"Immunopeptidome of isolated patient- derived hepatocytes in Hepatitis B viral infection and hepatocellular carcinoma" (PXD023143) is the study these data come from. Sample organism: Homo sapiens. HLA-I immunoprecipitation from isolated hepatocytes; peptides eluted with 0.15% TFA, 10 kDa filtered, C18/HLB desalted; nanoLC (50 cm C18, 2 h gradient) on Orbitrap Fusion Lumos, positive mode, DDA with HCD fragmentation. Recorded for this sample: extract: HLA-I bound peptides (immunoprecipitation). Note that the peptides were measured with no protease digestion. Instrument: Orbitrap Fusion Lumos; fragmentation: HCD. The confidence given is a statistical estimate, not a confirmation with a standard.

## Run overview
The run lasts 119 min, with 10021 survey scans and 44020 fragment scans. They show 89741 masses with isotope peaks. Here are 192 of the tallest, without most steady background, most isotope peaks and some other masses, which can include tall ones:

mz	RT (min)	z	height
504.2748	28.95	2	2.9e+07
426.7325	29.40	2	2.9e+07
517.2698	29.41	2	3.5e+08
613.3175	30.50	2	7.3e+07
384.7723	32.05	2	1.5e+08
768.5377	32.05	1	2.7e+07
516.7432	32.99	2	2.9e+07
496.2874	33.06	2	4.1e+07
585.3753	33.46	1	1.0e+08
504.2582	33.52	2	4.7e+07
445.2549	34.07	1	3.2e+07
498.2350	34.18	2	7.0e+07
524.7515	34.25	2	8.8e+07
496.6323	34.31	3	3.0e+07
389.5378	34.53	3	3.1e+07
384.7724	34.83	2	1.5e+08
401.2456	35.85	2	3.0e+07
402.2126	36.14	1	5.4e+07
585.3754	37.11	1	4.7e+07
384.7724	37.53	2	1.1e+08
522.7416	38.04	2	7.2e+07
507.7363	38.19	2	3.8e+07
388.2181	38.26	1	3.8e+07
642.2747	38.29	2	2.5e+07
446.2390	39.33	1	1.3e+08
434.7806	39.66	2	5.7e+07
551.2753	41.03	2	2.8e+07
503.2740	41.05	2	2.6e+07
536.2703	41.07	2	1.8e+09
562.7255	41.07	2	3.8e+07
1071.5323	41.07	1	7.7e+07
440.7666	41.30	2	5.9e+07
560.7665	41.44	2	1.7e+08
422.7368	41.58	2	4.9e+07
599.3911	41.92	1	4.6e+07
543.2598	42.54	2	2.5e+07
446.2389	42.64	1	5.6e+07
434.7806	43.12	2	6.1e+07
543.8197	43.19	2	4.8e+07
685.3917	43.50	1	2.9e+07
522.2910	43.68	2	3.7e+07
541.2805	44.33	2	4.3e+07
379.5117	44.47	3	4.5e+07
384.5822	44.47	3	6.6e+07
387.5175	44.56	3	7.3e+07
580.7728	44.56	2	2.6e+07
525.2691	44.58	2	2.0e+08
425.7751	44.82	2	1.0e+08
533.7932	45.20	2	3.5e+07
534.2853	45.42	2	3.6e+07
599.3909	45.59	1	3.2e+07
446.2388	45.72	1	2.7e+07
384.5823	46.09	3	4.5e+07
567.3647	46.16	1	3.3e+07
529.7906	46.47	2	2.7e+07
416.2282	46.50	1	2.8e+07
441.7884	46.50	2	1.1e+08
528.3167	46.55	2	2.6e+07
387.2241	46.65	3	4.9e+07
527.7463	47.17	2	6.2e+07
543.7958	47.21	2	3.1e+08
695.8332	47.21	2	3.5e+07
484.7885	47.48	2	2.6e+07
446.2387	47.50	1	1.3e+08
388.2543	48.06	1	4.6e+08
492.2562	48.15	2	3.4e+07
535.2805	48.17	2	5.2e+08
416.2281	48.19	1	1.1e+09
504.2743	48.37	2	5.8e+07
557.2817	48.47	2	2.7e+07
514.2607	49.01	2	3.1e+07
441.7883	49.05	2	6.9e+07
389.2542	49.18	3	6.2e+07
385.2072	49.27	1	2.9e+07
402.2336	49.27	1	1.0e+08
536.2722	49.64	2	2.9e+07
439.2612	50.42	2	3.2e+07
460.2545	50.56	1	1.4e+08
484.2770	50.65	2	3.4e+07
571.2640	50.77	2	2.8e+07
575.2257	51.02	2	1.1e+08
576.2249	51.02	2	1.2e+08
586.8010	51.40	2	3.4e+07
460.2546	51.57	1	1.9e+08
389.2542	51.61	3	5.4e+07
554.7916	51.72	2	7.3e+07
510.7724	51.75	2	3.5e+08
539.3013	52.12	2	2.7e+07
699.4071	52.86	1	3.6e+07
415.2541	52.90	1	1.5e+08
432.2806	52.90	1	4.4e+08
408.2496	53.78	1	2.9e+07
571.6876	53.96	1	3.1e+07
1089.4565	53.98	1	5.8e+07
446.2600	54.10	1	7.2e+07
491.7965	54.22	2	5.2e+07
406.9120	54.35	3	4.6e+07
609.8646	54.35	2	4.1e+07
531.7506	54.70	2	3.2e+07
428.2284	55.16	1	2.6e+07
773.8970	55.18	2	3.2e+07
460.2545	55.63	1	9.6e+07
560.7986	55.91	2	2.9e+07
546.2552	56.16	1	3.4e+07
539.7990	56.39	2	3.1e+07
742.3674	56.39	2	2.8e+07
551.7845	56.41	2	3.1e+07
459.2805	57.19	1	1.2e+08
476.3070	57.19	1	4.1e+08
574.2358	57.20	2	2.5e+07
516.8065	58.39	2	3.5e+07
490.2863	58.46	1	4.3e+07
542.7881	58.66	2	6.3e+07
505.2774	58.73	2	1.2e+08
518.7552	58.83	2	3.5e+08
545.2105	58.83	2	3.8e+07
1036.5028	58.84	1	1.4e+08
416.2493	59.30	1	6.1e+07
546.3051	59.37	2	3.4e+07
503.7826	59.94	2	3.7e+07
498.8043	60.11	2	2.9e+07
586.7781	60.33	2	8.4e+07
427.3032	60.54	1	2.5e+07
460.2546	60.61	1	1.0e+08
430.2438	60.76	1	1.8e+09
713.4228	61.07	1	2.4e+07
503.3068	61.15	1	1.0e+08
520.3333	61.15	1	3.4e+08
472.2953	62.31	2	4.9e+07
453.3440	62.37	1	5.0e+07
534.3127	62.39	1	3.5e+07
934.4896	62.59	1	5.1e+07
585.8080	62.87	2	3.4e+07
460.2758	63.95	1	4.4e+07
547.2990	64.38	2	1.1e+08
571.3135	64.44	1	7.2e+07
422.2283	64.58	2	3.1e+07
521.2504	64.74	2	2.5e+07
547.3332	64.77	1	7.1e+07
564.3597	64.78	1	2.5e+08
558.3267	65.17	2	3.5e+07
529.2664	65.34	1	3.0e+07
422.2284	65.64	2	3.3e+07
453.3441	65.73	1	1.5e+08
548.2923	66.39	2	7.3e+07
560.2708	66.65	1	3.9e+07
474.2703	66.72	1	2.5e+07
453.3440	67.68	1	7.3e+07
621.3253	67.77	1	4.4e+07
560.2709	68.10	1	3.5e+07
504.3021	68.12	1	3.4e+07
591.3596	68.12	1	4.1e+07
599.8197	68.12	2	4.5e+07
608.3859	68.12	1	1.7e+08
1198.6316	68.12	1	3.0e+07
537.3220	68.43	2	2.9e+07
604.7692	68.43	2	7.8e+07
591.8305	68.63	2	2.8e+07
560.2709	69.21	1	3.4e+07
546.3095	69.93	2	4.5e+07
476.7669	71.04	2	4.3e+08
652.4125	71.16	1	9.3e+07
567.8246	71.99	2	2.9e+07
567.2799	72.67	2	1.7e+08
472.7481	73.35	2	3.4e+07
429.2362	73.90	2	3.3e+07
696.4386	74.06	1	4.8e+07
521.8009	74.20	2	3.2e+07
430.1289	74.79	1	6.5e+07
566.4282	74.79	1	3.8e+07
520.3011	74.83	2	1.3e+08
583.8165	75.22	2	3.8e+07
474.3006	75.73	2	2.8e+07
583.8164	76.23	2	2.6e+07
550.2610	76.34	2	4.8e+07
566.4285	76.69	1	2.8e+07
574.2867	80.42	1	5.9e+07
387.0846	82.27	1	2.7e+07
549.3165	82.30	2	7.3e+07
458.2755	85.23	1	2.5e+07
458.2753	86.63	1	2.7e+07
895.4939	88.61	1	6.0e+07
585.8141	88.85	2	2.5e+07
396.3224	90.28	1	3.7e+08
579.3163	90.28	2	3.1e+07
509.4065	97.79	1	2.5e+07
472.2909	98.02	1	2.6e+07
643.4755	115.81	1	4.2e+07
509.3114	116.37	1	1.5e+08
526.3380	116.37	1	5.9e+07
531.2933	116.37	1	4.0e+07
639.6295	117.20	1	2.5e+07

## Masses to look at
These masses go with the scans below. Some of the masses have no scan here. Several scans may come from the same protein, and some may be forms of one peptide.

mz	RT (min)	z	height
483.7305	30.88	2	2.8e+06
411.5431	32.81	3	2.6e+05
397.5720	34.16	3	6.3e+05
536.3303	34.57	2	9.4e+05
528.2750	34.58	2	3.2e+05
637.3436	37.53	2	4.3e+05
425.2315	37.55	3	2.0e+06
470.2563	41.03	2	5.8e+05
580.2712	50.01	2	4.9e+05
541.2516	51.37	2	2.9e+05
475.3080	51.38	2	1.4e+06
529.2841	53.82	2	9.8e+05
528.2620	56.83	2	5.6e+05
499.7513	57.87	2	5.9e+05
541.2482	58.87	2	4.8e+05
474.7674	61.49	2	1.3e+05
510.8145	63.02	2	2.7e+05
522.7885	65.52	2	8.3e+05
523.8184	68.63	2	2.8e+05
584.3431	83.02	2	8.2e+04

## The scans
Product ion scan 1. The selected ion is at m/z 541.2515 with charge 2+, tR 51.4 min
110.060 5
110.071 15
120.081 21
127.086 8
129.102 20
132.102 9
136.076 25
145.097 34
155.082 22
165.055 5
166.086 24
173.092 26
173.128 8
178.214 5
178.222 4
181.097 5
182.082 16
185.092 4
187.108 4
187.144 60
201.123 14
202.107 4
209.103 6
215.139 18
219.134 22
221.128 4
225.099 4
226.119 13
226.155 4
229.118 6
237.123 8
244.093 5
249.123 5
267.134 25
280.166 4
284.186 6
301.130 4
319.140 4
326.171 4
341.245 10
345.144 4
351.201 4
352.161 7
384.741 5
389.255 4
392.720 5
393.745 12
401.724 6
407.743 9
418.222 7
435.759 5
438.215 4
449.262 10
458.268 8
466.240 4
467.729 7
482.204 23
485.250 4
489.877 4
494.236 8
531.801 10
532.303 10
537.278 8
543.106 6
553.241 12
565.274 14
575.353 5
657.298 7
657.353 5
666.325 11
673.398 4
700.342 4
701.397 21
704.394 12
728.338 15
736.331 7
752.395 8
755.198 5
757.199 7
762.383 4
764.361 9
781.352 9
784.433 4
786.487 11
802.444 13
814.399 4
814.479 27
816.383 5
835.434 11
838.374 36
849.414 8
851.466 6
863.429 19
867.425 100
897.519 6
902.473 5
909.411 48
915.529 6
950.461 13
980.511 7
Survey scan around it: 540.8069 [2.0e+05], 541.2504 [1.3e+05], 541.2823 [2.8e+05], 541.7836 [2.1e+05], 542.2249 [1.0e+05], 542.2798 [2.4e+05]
Putative peptide: ATAGDIAHYY (99%)
Protein: Oxidative stress-induced growth inhibitor 1 (OSGIN1, Q9UJX0)
Assigned peaks:
y1	182.082
y2	345.144
y3	482.204
y4	553.241
y5	666.325
y6	781.352
y7	838.374
y8	909.411
b2	173.092
b2-H2O	155.082
b3-H2O	226.119
a2	145.097
internal-AGD	244.093
internal-IAHY	485.250
Imm-H	110.071
Imm-Y	136.076

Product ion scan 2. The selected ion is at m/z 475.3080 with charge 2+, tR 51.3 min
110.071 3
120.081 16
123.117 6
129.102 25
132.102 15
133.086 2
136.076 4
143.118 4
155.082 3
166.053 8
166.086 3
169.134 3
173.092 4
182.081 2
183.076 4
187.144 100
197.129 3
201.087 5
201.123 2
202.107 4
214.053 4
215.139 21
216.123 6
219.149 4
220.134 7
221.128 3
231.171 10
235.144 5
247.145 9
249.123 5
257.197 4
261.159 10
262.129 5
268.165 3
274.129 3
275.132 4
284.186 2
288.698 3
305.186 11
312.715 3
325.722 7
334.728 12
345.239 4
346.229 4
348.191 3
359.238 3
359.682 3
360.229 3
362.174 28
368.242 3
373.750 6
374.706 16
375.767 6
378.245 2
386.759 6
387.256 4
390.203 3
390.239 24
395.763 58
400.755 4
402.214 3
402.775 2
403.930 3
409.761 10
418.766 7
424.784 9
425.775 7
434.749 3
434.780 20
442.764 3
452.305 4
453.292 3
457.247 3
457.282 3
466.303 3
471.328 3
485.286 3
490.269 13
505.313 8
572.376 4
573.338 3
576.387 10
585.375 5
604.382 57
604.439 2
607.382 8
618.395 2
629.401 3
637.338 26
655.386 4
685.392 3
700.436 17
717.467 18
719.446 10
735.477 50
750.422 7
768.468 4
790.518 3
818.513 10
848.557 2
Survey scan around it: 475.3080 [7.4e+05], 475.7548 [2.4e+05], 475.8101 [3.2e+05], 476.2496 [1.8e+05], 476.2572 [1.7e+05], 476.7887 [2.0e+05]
Putative peptide: TLKKTFVL (99%)
Protein: Mineralization regulator ANKH (ANKH, Q9HCJ1)
Assigned peaks:
y1	132.102
y2	231.171
y5	607.382
y6	735.477
y6^2+	368.242
y7	848.557
y7^2+	424.784
b2	215.139
b4	471.328
b5	572.376
b6	719.446
b6^2+	360.229
b7	818.513
b7^2+	409.761
y6-H2O	717.467
y6-H2O^2+	359.238
b2-H2O	197.129
b7-H2O^2+	400.755
a2	187.144
a7	790.518
precursor-H2O^2+	466.303
internal-TFV	348.191
internal-KKTF	505.313
Imm-F	120.081

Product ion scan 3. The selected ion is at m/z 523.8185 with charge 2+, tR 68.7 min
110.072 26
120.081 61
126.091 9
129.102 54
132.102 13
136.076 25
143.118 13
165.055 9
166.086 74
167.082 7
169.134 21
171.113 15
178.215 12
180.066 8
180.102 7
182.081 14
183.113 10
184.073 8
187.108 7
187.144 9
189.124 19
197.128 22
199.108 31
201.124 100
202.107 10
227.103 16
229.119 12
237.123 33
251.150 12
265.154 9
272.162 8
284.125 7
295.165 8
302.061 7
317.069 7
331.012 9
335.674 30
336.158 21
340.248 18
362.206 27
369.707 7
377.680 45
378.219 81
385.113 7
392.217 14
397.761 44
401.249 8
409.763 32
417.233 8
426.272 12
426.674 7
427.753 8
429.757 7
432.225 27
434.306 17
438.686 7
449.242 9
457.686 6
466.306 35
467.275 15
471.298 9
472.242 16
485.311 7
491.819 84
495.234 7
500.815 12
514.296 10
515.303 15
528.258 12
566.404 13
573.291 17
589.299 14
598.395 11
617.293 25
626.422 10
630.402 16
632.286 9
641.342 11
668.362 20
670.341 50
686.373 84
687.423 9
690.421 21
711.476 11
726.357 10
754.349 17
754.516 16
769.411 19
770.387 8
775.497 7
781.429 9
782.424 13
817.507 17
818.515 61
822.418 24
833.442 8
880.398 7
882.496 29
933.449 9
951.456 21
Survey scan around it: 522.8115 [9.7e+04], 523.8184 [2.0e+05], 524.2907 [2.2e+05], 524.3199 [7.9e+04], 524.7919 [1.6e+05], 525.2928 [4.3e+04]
Putative peptide: DIKKIIM[Oxidation]GL (98%)
Protein: Nuclear cap-binding protein subunit 2 (NCBP2, P52298)
Assigned peaks:
y1	132.102
y2	189.124
y3	336.158
y4	449.242
y6	690.421
y7	818.515
y7^2+	409.763
y8^2+	466.306
b2	229.119
b4	485.311
b5	598.395
b6	711.476
b7^2+	429.757
y2-H2O	171.113
y3-CH4SO	272.162
y6-CH4SO	626.422
y7-CH4SO	754.516
y7-NH3^2+	401.249
y8-CH4SO^2+	434.306
a2	201.124
precursor-CH4SO^2+	491.819
precursor-NH3^2+	515.303

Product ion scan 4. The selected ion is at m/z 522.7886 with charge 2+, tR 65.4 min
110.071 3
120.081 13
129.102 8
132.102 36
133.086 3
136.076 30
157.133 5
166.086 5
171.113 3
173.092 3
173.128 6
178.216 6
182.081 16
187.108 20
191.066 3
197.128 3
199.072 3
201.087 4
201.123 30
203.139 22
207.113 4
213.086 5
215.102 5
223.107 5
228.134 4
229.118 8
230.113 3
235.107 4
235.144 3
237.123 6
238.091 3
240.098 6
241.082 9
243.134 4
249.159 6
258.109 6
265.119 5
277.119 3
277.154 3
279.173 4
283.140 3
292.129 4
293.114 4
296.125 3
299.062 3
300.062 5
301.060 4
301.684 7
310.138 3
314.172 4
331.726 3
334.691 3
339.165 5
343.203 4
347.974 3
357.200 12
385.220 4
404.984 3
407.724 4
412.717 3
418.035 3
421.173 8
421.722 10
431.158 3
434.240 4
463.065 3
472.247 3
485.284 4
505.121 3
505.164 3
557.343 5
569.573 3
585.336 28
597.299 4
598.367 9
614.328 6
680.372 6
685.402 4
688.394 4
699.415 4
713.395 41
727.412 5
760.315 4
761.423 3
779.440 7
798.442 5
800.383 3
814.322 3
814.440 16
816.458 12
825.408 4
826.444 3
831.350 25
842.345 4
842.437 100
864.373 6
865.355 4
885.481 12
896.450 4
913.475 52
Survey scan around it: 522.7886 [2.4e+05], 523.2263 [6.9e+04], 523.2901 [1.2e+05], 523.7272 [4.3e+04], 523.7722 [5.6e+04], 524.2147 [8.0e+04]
Putative peptide: DIRSIQEAL (99%)
Protein: Zinc finger CCCH-type with G patch domain-containing protein (ZGPAT, Q8N5A5)
Assigned peaks:
y1	132.102
y2	203.139
y7	816.458
b2	229.118
b3	385.220
b4	472.247
b5	585.336
b6	713.395
b6^2+	357.200
b7	842.437
b7^2+	421.722
b8	913.475
y3-H2O	314.172
y7-H2O	798.442
b7-NH3	825.408
b7-H2O^2+	412.717
b8-NH3	896.450
a2	201.123
a5	557.343
a6	685.402
a7	814.440
a8	885.481
internal-EA-CO	173.092
internal-EA	201.087
internal-QE-CO	230.113
internal-QE-H2O	240.098
internal-QE	258.109
internal-RSIQ	485.284

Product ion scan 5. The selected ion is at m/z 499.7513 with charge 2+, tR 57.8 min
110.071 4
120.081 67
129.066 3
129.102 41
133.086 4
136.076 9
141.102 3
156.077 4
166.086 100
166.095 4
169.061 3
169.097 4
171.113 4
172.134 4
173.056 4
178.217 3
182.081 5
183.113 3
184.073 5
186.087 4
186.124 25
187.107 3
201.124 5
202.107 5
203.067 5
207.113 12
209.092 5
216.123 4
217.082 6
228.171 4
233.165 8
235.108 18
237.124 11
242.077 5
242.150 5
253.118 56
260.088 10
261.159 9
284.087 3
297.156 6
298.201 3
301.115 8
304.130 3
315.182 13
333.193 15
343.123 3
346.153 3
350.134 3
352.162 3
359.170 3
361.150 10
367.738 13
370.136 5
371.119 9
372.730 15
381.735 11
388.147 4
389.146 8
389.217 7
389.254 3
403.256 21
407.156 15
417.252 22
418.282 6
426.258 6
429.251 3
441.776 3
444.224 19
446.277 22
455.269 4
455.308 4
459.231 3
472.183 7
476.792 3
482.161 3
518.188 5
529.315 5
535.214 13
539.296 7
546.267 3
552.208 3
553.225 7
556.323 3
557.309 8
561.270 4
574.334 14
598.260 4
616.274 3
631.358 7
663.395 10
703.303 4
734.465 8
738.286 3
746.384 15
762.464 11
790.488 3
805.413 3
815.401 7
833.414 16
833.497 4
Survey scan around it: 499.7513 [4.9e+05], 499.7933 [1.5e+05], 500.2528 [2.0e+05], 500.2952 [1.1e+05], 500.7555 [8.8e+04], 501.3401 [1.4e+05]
Putative peptide: GKFLQGDSF (99%)
Protein: Nucleolar complex protein 3 homolog (NOC3L, Q8WTT2)
Assigned peaks:
y1	166.086
y2	253.118
y5	553.225
b2	186.124
b3	333.193
b4	446.277
b5	574.334
b6	631.358
b7	746.384
b8	833.414
y2-H2O	235.108
y3-H2O	350.134
y4-H2O	407.156
y5-H2O	535.214
b2-NH3	169.097
b3-H2O	315.182
b4-NH3	429.251
b5-H2O	556.323
b5-NH3	557.309
b8-H2O	815.401
a4	418.282
internal-GD	173.056
internal-QG	186.087
internal-DS	203.067
internal-FL-CO	233.165
internal-GDS-H2O	242.077
internal-LQ	242.150
internal-GDS	260.088
internal-FL	261.159
internal-QGD	301.115
internal-QGDS	388.147
internal-FLQ	389.217
internal-KFL	389.254
Imm-F	120.081

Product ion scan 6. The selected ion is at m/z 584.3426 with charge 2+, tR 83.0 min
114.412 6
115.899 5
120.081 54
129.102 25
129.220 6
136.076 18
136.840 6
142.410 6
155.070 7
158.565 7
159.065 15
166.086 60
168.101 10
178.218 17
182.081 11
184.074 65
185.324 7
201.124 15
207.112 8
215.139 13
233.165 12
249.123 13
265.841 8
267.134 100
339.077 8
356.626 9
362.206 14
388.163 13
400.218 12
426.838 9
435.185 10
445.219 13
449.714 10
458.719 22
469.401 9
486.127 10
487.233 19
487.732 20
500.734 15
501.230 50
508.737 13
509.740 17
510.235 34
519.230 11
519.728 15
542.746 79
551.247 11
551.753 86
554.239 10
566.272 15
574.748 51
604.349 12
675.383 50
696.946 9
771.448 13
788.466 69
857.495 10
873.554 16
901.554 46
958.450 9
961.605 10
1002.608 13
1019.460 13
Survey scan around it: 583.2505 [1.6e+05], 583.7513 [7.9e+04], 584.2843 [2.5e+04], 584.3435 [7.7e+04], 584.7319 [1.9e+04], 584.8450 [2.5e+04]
Putative peptide: KFISQALLTF (99%)
Protein: BBSome complex assembly protein BBS10 (BBS10, Q8TAM1)
Assigned peaks:
y1	166.086
y2	267.134
b5	604.349
b6	675.383
b7	788.466
b8	901.554
y2-H2O	249.123
y3-H2O	362.206
a8	873.554
internal-ISQA	400.218
Imm-F	120.081

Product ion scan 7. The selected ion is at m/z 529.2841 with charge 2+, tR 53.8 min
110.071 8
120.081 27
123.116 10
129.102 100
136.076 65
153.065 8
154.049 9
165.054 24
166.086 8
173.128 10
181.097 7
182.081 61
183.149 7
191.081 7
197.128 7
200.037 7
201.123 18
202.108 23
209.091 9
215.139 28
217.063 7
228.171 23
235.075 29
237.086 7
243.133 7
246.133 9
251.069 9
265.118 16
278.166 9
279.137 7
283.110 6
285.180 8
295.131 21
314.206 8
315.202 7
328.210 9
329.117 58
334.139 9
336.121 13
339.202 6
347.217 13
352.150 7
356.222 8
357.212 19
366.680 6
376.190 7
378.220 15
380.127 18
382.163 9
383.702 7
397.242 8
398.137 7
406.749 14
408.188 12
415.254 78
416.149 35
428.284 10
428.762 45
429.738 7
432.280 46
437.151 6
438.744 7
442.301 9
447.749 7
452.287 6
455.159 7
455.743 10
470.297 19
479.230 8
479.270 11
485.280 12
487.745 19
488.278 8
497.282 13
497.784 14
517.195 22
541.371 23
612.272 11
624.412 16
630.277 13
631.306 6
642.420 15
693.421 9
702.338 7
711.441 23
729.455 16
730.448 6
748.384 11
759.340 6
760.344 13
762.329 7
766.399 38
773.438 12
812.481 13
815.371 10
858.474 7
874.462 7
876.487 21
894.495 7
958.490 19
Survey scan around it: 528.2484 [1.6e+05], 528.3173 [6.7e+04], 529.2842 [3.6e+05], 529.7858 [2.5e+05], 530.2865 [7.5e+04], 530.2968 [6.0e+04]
Putative peptide: VKSLLTSM[Oxidation]Y (99%)
Protein: Coagulation factor VIII (F8, P00451)
Assigned peaks:
y1	182.081
y2	329.117
y3	416.149
y4	517.195
y5	630.277
y8	958.490
b2	228.171
b3	315.202
b4	428.284
b5	541.371
b6	642.420
b7	729.455
b8	876.487
b8^2+	438.744
y2-CH4SO	265.118
y3-CH4SO	352.150
y3-H2O	398.137
y5-H2O	612.272
y7-CH4SO	766.399
y8-CH4SO	894.495
b6-H2O	624.412
b7-H2O	711.441
b7-H2O^2+	356.222
b8-H2O	858.474
b8-H2O^2+	429.738
precursor-CH4SO^2+	497.282
internal-SLL	314.206
internal-TSM[Oxidation]	336.121
internal-SLLT	415.254
internal-KSLL	442.301
Imm-Y	136.076
precursor-CH4SO^2+ iso1	497.784

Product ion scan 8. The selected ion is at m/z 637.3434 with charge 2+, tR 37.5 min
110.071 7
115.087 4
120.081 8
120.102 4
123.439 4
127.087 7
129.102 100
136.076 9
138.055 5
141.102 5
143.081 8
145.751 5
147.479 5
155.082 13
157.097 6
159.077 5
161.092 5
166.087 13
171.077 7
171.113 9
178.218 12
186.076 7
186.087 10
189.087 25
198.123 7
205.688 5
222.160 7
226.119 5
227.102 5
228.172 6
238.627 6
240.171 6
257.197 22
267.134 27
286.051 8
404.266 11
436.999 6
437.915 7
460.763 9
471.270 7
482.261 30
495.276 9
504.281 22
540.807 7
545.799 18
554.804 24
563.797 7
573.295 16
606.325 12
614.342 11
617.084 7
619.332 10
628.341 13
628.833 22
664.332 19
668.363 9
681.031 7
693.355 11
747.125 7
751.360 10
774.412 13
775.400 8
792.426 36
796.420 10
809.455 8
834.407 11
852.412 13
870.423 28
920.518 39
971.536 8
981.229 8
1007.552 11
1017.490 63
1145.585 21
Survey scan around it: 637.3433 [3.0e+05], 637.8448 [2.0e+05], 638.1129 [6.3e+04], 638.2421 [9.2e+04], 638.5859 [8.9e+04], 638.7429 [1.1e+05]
Putative peptide: KKFSDSVKSTF (99%)
Protein: Cell cycle progression protein 1 (CCPG1, Q9ULG6)
Assigned peaks:
y1	166.087
y2	267.134
y4	482.261
y6	668.363
y8	870.423
y9	1017.490
y10	1145.585
y10^2+	573.295
b2	257.197
b3	404.266
b5	606.325
b6	693.355
b7	792.426
b8	920.518
b8^2+	460.763
b9	1007.552
b9^2+	504.281
b10^2+	554.804
y8-H2O	852.412
b2-NH3	240.171
b7-H2O	774.412
b7-NH3	775.400
b9-H2O^2+	495.276
b10-H2O^2+	545.799
precursor-H2O^2+	628.341
precursor-NH3^2+	628.833
internal-ST-CO	161.092
internal-ST-H2O	171.077
internal-ST	189.087
internal-VK	228.172
Imm-F	120.081

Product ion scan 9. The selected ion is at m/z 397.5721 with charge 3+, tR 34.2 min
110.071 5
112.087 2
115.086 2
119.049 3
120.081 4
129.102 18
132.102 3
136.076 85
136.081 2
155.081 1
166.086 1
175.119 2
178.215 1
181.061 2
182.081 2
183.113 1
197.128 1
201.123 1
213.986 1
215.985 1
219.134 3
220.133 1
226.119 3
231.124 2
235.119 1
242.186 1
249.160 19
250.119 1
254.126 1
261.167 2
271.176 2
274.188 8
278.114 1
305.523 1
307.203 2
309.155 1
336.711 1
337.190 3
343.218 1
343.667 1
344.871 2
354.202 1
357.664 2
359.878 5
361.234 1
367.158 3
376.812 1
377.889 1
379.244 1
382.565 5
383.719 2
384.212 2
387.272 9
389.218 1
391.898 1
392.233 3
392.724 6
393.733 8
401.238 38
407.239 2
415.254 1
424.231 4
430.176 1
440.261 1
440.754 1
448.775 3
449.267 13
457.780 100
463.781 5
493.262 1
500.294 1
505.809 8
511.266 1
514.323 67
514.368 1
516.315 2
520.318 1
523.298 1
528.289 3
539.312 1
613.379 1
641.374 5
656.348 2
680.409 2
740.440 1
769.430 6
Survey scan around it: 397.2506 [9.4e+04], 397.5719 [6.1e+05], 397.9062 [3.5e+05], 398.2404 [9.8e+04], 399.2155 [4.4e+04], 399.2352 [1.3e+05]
Putative peptide: YLKNREVRL (99%)
Protein: DDB1- and CUL4-associated factor 12 (DCAF12, Q5T6F0)
Assigned peaks:
y1	132.102
y3	387.272
y4	516.315
y5^2+	336.711
y6^2+	393.733
y7^2+	457.780
y7^3+	305.523
y8^2+	514.323
y8^3+	343.218
y2-NH3	271.176
y6-NH3	769.430
y7-H2O^2+	448.775
y7-NH3^2+	449.267
y8-NH3^2+	505.809
a2	249.160
precursor-NH3^3+	391.898
internal-LK	242.186
internal-KNRE	528.289
Imm-R-NH3	112.087
Imm-Y	136.076

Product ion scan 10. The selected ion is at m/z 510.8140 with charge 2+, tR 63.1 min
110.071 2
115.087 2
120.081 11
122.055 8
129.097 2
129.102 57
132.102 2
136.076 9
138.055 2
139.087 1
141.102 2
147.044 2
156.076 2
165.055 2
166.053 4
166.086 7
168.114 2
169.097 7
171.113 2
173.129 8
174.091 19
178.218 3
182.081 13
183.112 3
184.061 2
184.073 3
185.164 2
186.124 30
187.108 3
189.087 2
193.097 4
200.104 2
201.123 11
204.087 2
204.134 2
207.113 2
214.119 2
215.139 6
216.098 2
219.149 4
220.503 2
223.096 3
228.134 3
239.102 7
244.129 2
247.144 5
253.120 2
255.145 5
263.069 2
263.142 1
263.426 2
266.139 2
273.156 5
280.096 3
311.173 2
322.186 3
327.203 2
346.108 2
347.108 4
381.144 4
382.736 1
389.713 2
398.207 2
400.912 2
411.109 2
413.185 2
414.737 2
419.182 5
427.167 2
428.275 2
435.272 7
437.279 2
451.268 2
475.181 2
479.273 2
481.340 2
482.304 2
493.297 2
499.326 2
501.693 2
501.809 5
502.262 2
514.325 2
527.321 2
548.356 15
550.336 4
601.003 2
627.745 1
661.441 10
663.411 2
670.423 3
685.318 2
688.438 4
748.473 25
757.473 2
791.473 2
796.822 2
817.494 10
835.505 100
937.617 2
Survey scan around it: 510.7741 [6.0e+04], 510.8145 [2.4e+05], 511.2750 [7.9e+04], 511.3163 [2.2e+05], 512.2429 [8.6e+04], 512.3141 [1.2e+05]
Putative peptide: GKSSLLLRF (99%)
Protein: Ras-related protein Rab-35 (RAB35, Q15286) (or a close relative)
Assigned peaks:
y1	166.086
y2	322.186
y3	435.272
y4	548.356
y5	661.441
y6	748.473
y7	835.505
y8^2+	482.304
b2	186.124
b3	273.156
b8^2+	428.275
y7-H2O	817.494
b2-H2O	168.114
b2-NH3	169.097
b3-H2O	255.145
b5-H2O^2+	228.134
precursor-H2O^2+	501.809
internal-SL-CO	173.129
internal-SL-H2O	183.112
internal-SL	201.123
Imm-F	120.081

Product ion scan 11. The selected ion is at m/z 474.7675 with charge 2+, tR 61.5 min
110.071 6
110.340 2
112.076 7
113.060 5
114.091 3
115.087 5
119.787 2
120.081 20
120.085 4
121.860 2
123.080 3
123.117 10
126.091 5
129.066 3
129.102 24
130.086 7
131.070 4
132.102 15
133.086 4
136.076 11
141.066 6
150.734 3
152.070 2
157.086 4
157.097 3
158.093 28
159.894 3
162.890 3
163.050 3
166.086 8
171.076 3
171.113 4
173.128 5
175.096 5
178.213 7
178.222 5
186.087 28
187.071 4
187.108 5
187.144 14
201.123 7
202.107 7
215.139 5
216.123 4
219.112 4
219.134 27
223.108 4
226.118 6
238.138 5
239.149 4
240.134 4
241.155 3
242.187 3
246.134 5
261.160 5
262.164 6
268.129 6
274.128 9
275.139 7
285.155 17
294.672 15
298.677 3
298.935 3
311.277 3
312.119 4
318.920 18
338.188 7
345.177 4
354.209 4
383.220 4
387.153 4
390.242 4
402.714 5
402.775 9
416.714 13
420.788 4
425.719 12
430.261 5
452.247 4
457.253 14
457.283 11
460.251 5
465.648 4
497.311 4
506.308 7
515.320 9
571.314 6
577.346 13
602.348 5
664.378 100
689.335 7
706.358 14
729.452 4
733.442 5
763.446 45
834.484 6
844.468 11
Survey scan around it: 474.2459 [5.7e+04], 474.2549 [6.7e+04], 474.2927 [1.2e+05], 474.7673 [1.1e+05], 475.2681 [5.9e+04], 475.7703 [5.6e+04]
Putative peptide: NAVSAFRAL (99%)
Protein: Beta-Ala-His dipeptidase (CNDP1, Q96KN2)
Assigned peaks:
y1	132.102
y4	506.308
y5	577.346
y6	664.378
y7	763.446
y8	834.484
b2	186.087
b3	285.155
y1-H2O	114.091
b3-NH3	268.129
a2	158.093
Imm-F	120.081

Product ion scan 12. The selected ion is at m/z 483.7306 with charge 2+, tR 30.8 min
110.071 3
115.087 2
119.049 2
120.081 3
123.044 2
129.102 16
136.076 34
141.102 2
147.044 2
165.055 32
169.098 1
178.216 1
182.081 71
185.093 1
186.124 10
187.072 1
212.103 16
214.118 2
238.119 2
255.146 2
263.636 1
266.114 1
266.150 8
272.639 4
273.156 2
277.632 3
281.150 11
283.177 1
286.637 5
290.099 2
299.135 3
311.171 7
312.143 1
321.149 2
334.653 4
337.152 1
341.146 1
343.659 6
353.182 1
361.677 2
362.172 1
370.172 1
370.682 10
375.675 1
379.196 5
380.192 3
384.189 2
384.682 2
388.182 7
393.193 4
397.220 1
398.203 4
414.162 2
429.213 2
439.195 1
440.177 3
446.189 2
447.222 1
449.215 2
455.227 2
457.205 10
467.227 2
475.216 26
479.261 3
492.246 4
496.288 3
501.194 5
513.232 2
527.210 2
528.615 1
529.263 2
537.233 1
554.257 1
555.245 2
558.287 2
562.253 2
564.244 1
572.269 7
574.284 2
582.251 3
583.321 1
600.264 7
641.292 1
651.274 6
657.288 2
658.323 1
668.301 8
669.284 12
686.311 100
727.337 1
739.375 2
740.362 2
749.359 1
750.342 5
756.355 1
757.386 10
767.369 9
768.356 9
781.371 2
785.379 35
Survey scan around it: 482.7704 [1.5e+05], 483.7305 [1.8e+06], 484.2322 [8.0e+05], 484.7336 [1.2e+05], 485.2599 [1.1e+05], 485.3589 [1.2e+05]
Putative peptide: GKSDSPNVY (99%)
Protein: Cell cycle progression protein 1 (CCPG1, Q9ULG6)
Assigned peaks:
y1	182.081
y2	281.150
y4	492.246
b2	186.124
b3	273.156
b4	388.182
b5	475.216
b6	572.269
b6^2+	286.637
b7	686.311
b7^2+	343.659
b8	785.379
b8^2+	393.193
y5-NH3	562.253
b2-NH3	169.098
b3-H2O	255.146
b4-H2O	370.172
b5-H2O	457.205
b6-H2O	554.257
b6-NH3	555.245
b6-H2O^2+	277.632
b7-H2O	668.301
b7-NH3	669.284
b7-H2O^2+	334.653
b8-H2O	767.369
b8-NH3	768.356
b8-H2O^2+	384.189
b8-NH3^2+	384.682
a5	447.222
a8	757.386
internal-SP	185.093
internal-PN	212.103
internal-NV	214.118
internal-SDS	290.099
internal-SPN	299.135
internal-PNV	311.171
internal-SPNV	398.203
internal-DSPN	414.162
Imm-Y	136.076

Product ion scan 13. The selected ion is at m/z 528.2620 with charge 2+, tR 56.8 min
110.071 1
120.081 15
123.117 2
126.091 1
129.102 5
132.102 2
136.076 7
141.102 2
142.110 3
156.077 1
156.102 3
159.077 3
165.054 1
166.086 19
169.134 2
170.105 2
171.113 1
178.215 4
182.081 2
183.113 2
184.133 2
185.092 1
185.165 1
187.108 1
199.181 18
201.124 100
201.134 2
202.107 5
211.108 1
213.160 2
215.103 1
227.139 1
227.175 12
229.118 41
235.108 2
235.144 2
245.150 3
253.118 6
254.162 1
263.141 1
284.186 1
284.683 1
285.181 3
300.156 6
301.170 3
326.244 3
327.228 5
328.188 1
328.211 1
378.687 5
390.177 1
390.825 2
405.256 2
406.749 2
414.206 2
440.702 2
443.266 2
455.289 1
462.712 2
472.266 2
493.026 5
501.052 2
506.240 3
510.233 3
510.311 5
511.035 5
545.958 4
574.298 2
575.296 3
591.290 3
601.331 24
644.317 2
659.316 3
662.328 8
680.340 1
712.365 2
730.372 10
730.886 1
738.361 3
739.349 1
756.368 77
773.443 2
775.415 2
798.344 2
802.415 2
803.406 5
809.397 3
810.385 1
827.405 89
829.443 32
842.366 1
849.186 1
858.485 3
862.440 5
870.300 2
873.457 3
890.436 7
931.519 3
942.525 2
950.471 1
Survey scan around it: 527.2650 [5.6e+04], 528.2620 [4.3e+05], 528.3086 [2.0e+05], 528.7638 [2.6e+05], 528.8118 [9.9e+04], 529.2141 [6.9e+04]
Putative peptide: DIAPRYSSF (99%)
Protein: Sodium-dependent phosphate transport protein 4 (SLC17A3, O00476)
Assigned peaks:
y1	166.086
y2	253.118
y5	659.316
y6	756.368
y6^2+	378.687
y7	827.405
y7^2+	414.206
b2	229.118
b3	300.156
b7	803.406
b8	890.436
y2-H2O	235.108
y6-H2O	738.361
y7-H2O	809.397
y7-NH3	810.385
b2-H2O	211.108
a2	201.124
a7	775.415
a8	862.440
internal-PR	254.162
internal-PRYSS	591.290
Imm-F	120.081
Imm-Y	136.076

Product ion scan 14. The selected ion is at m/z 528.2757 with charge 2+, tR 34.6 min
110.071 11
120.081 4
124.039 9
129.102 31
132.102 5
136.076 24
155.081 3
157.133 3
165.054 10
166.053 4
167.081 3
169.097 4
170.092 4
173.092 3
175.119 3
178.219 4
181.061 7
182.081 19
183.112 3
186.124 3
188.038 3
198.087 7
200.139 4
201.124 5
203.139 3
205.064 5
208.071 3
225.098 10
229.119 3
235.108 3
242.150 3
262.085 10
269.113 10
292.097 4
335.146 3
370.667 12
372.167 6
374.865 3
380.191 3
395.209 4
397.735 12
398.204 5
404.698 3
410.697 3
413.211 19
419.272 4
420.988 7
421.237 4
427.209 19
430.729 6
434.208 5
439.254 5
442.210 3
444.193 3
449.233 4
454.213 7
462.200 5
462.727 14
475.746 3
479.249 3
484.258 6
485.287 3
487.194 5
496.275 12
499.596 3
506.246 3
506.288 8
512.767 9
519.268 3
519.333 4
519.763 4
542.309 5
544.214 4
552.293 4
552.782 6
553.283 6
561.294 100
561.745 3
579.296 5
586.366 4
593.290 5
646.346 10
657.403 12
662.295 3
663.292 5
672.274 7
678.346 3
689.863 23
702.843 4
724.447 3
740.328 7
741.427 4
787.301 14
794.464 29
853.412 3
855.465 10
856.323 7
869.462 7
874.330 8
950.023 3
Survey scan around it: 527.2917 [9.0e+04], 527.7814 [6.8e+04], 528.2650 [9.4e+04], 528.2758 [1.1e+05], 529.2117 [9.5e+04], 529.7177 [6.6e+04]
Putative peptide: NM[Oxidation]HARNLAI (60%); NM[Oxidation]HARNLAL (35%)
I/L variants: identical fragment masses.
Protein: Rho GTPase-activating protein 30 (ARHGAP30, Q7Z6I6) (or a close relative)
Assigned peaks (first sequence):
y1	132.102
y2	203.139
y5	586.366
y6	657.403
y7	794.464
y7^2+	397.735
b2	262.085
b6	740.328
b6^2+	370.667
b7	853.412
b7^2+	427.209
b8^2+	462.727
b2-CH4SO	198.087
b3-CH4SO	335.146
b8-NH3^2+	454.213
precursor-CH4SO^2+	496.275
precursor-H2O^2+	519.268
precursor-NH3^2+	519.763
internal-HARN	479.249
Imm-H	110.071
Probable second peptide in the scan: SHFDGQDSY (2+), giving y1 182.081, b2 225.098, y2 269.113, b3 372.167, b4 487.194, b5 544.214, b6 672.274, b7 787.301, b8 874.330

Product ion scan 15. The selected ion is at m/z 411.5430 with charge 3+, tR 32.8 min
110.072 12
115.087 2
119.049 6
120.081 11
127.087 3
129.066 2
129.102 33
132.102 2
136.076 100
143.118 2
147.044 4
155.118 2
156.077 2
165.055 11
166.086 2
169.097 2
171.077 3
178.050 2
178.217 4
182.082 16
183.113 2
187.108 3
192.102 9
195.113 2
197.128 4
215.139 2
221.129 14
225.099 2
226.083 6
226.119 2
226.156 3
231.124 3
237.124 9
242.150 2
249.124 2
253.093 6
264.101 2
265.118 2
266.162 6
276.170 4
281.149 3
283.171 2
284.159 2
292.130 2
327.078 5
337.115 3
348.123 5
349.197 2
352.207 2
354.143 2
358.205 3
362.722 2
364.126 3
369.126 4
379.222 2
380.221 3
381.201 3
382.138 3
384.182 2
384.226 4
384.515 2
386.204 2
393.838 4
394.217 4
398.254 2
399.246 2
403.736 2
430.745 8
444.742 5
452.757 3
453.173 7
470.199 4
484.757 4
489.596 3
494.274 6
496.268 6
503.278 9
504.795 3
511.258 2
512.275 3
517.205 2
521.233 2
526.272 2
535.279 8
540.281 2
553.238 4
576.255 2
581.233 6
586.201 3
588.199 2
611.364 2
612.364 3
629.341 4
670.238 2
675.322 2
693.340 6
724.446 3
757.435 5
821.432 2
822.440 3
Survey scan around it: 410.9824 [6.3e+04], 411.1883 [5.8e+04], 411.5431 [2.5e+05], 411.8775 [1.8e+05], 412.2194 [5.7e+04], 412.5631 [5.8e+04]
Putative peptide: YTFKHKM[Oxidation]VY (99%)
Protein: Coagulation factor VIII (F8, P00451)
Assigned peaks:
y1	182.082
y2	281.149
y5	693.340
y6	821.432
y7^2+	484.757
y8^2+	535.279
b2	265.118
b4	540.281
b8^2+	526.272
y5-CH4SO	629.341
y6-CH4SO	757.435
y7-CH4SO^2+	452.757
y8-CH4SO^2+	503.278
b6-H2O^2+	394.217
a2	237.124
Imm-H	110.072
Imm-F	120.081
Imm-Y	136.076

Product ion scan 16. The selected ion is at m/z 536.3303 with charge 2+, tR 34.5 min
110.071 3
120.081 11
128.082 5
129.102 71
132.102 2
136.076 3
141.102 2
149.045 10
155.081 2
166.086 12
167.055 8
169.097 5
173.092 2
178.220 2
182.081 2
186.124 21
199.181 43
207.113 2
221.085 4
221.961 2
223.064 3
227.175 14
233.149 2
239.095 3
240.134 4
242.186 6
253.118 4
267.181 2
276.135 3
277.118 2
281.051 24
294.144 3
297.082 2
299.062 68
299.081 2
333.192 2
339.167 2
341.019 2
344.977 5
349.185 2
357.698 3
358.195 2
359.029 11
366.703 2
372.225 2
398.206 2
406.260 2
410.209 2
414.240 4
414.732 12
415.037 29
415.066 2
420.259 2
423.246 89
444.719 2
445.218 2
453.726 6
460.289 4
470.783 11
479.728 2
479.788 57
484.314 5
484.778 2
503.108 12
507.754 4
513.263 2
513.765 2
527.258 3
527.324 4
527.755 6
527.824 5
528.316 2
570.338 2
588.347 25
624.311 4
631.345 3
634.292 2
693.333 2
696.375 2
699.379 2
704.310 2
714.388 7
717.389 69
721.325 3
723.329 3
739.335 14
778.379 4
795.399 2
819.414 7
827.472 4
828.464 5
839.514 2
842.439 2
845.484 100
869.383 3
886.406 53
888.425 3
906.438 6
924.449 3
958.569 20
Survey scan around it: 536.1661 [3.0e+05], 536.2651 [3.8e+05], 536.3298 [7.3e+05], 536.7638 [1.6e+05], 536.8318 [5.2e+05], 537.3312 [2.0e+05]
Putative peptide: ILKEQRATL (99%)
Protein: UAP56-interacting factor (FYTTD1, Q96QD9)
Assigned peaks:
y1	132.102
y2	233.149
y4	460.289
y5	588.347
y6	717.389
y7	845.484
y7^2+	423.246
y8	958.569
y8^2+	479.788
b2	227.175
b4	484.314
b7	839.514
b7^2+	420.259
b8^2+	470.783
y5-H2O	570.338
y6-H2O	699.379
y7-H2O	827.472
y7-NH3	828.464
y7-H2O^2+	414.240
y7-NH3^2+	414.732
a2	199.181
precursor-H2O^2+	527.324
internal-AT-H2O	155.081
internal-AT	173.092
internal-LK	242.186
Probable second peptide in the scan: GKFDRSQSF (2+), giving y1 166.086, b2 186.124, y2 253.118, b3 333.192, y5 624.311, y6 739.335, b7 819.414, y7 886.406, b8 906.438

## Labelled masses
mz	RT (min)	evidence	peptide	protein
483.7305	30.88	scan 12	GKSDSPNVY	CCPG1
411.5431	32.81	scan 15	YTFKHKM[Oxidation]VY	F8
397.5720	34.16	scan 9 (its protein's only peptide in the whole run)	YLKNREVRL	DCAF12 (rests on one peptide)
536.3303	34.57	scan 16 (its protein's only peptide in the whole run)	ILKEQRATL	FYTTD1 (rests on one peptide)
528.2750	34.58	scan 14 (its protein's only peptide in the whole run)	NM[Oxidation]HARNLAI (I or L uncertain)	ARHGAP30 (or a close relative) (rests on one peptide)
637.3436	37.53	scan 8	KKFSDSVKSTF	CCPG1
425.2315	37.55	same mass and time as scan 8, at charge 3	KKFSDSVKSTF	CCPG1
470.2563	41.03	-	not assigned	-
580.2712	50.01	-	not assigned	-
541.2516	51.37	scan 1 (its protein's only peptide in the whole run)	ATAGDIAHYY	OSGIN1 (rests on one peptide)
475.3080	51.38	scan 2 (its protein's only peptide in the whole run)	TLKKTFVL	ANKH (rests on one peptide)
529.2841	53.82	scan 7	VKSLLTSM[Oxidation]Y	F8
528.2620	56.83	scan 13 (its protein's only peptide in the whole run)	DIAPRYSSF	SLC17A3 (rests on one peptide)
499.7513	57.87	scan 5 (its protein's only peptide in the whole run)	GKFLQGDSF	NOC3L (rests on one peptide)
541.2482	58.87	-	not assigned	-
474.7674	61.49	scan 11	NAVSAFRAL	CNDP1
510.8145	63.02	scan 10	GKSSLLLRF	RAB35 (or a close relative)
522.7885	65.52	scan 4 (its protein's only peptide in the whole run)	DIRSIQEAL	ZGPAT (rests on one peptide)
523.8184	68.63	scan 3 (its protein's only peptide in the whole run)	DIKKIIM[Oxidation]GL	NCBP2 (rests on one peptide)
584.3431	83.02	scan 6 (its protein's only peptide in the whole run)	KFISQALLTF	BBS10 (rests on one peptide)

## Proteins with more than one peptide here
- Scans 7 and 15: 2 peptides of Coagulation factor VIII (F8, P00451). These scans cover residues 675-683 and 2267-2275 of its 2351 residues.
- Scans 8 and 12: 2 peptides of Cell cycle progression protein 1 (CCPG1, Q9ULG6). These scans cover residues 410-418 and 523-533 of its 757 residues.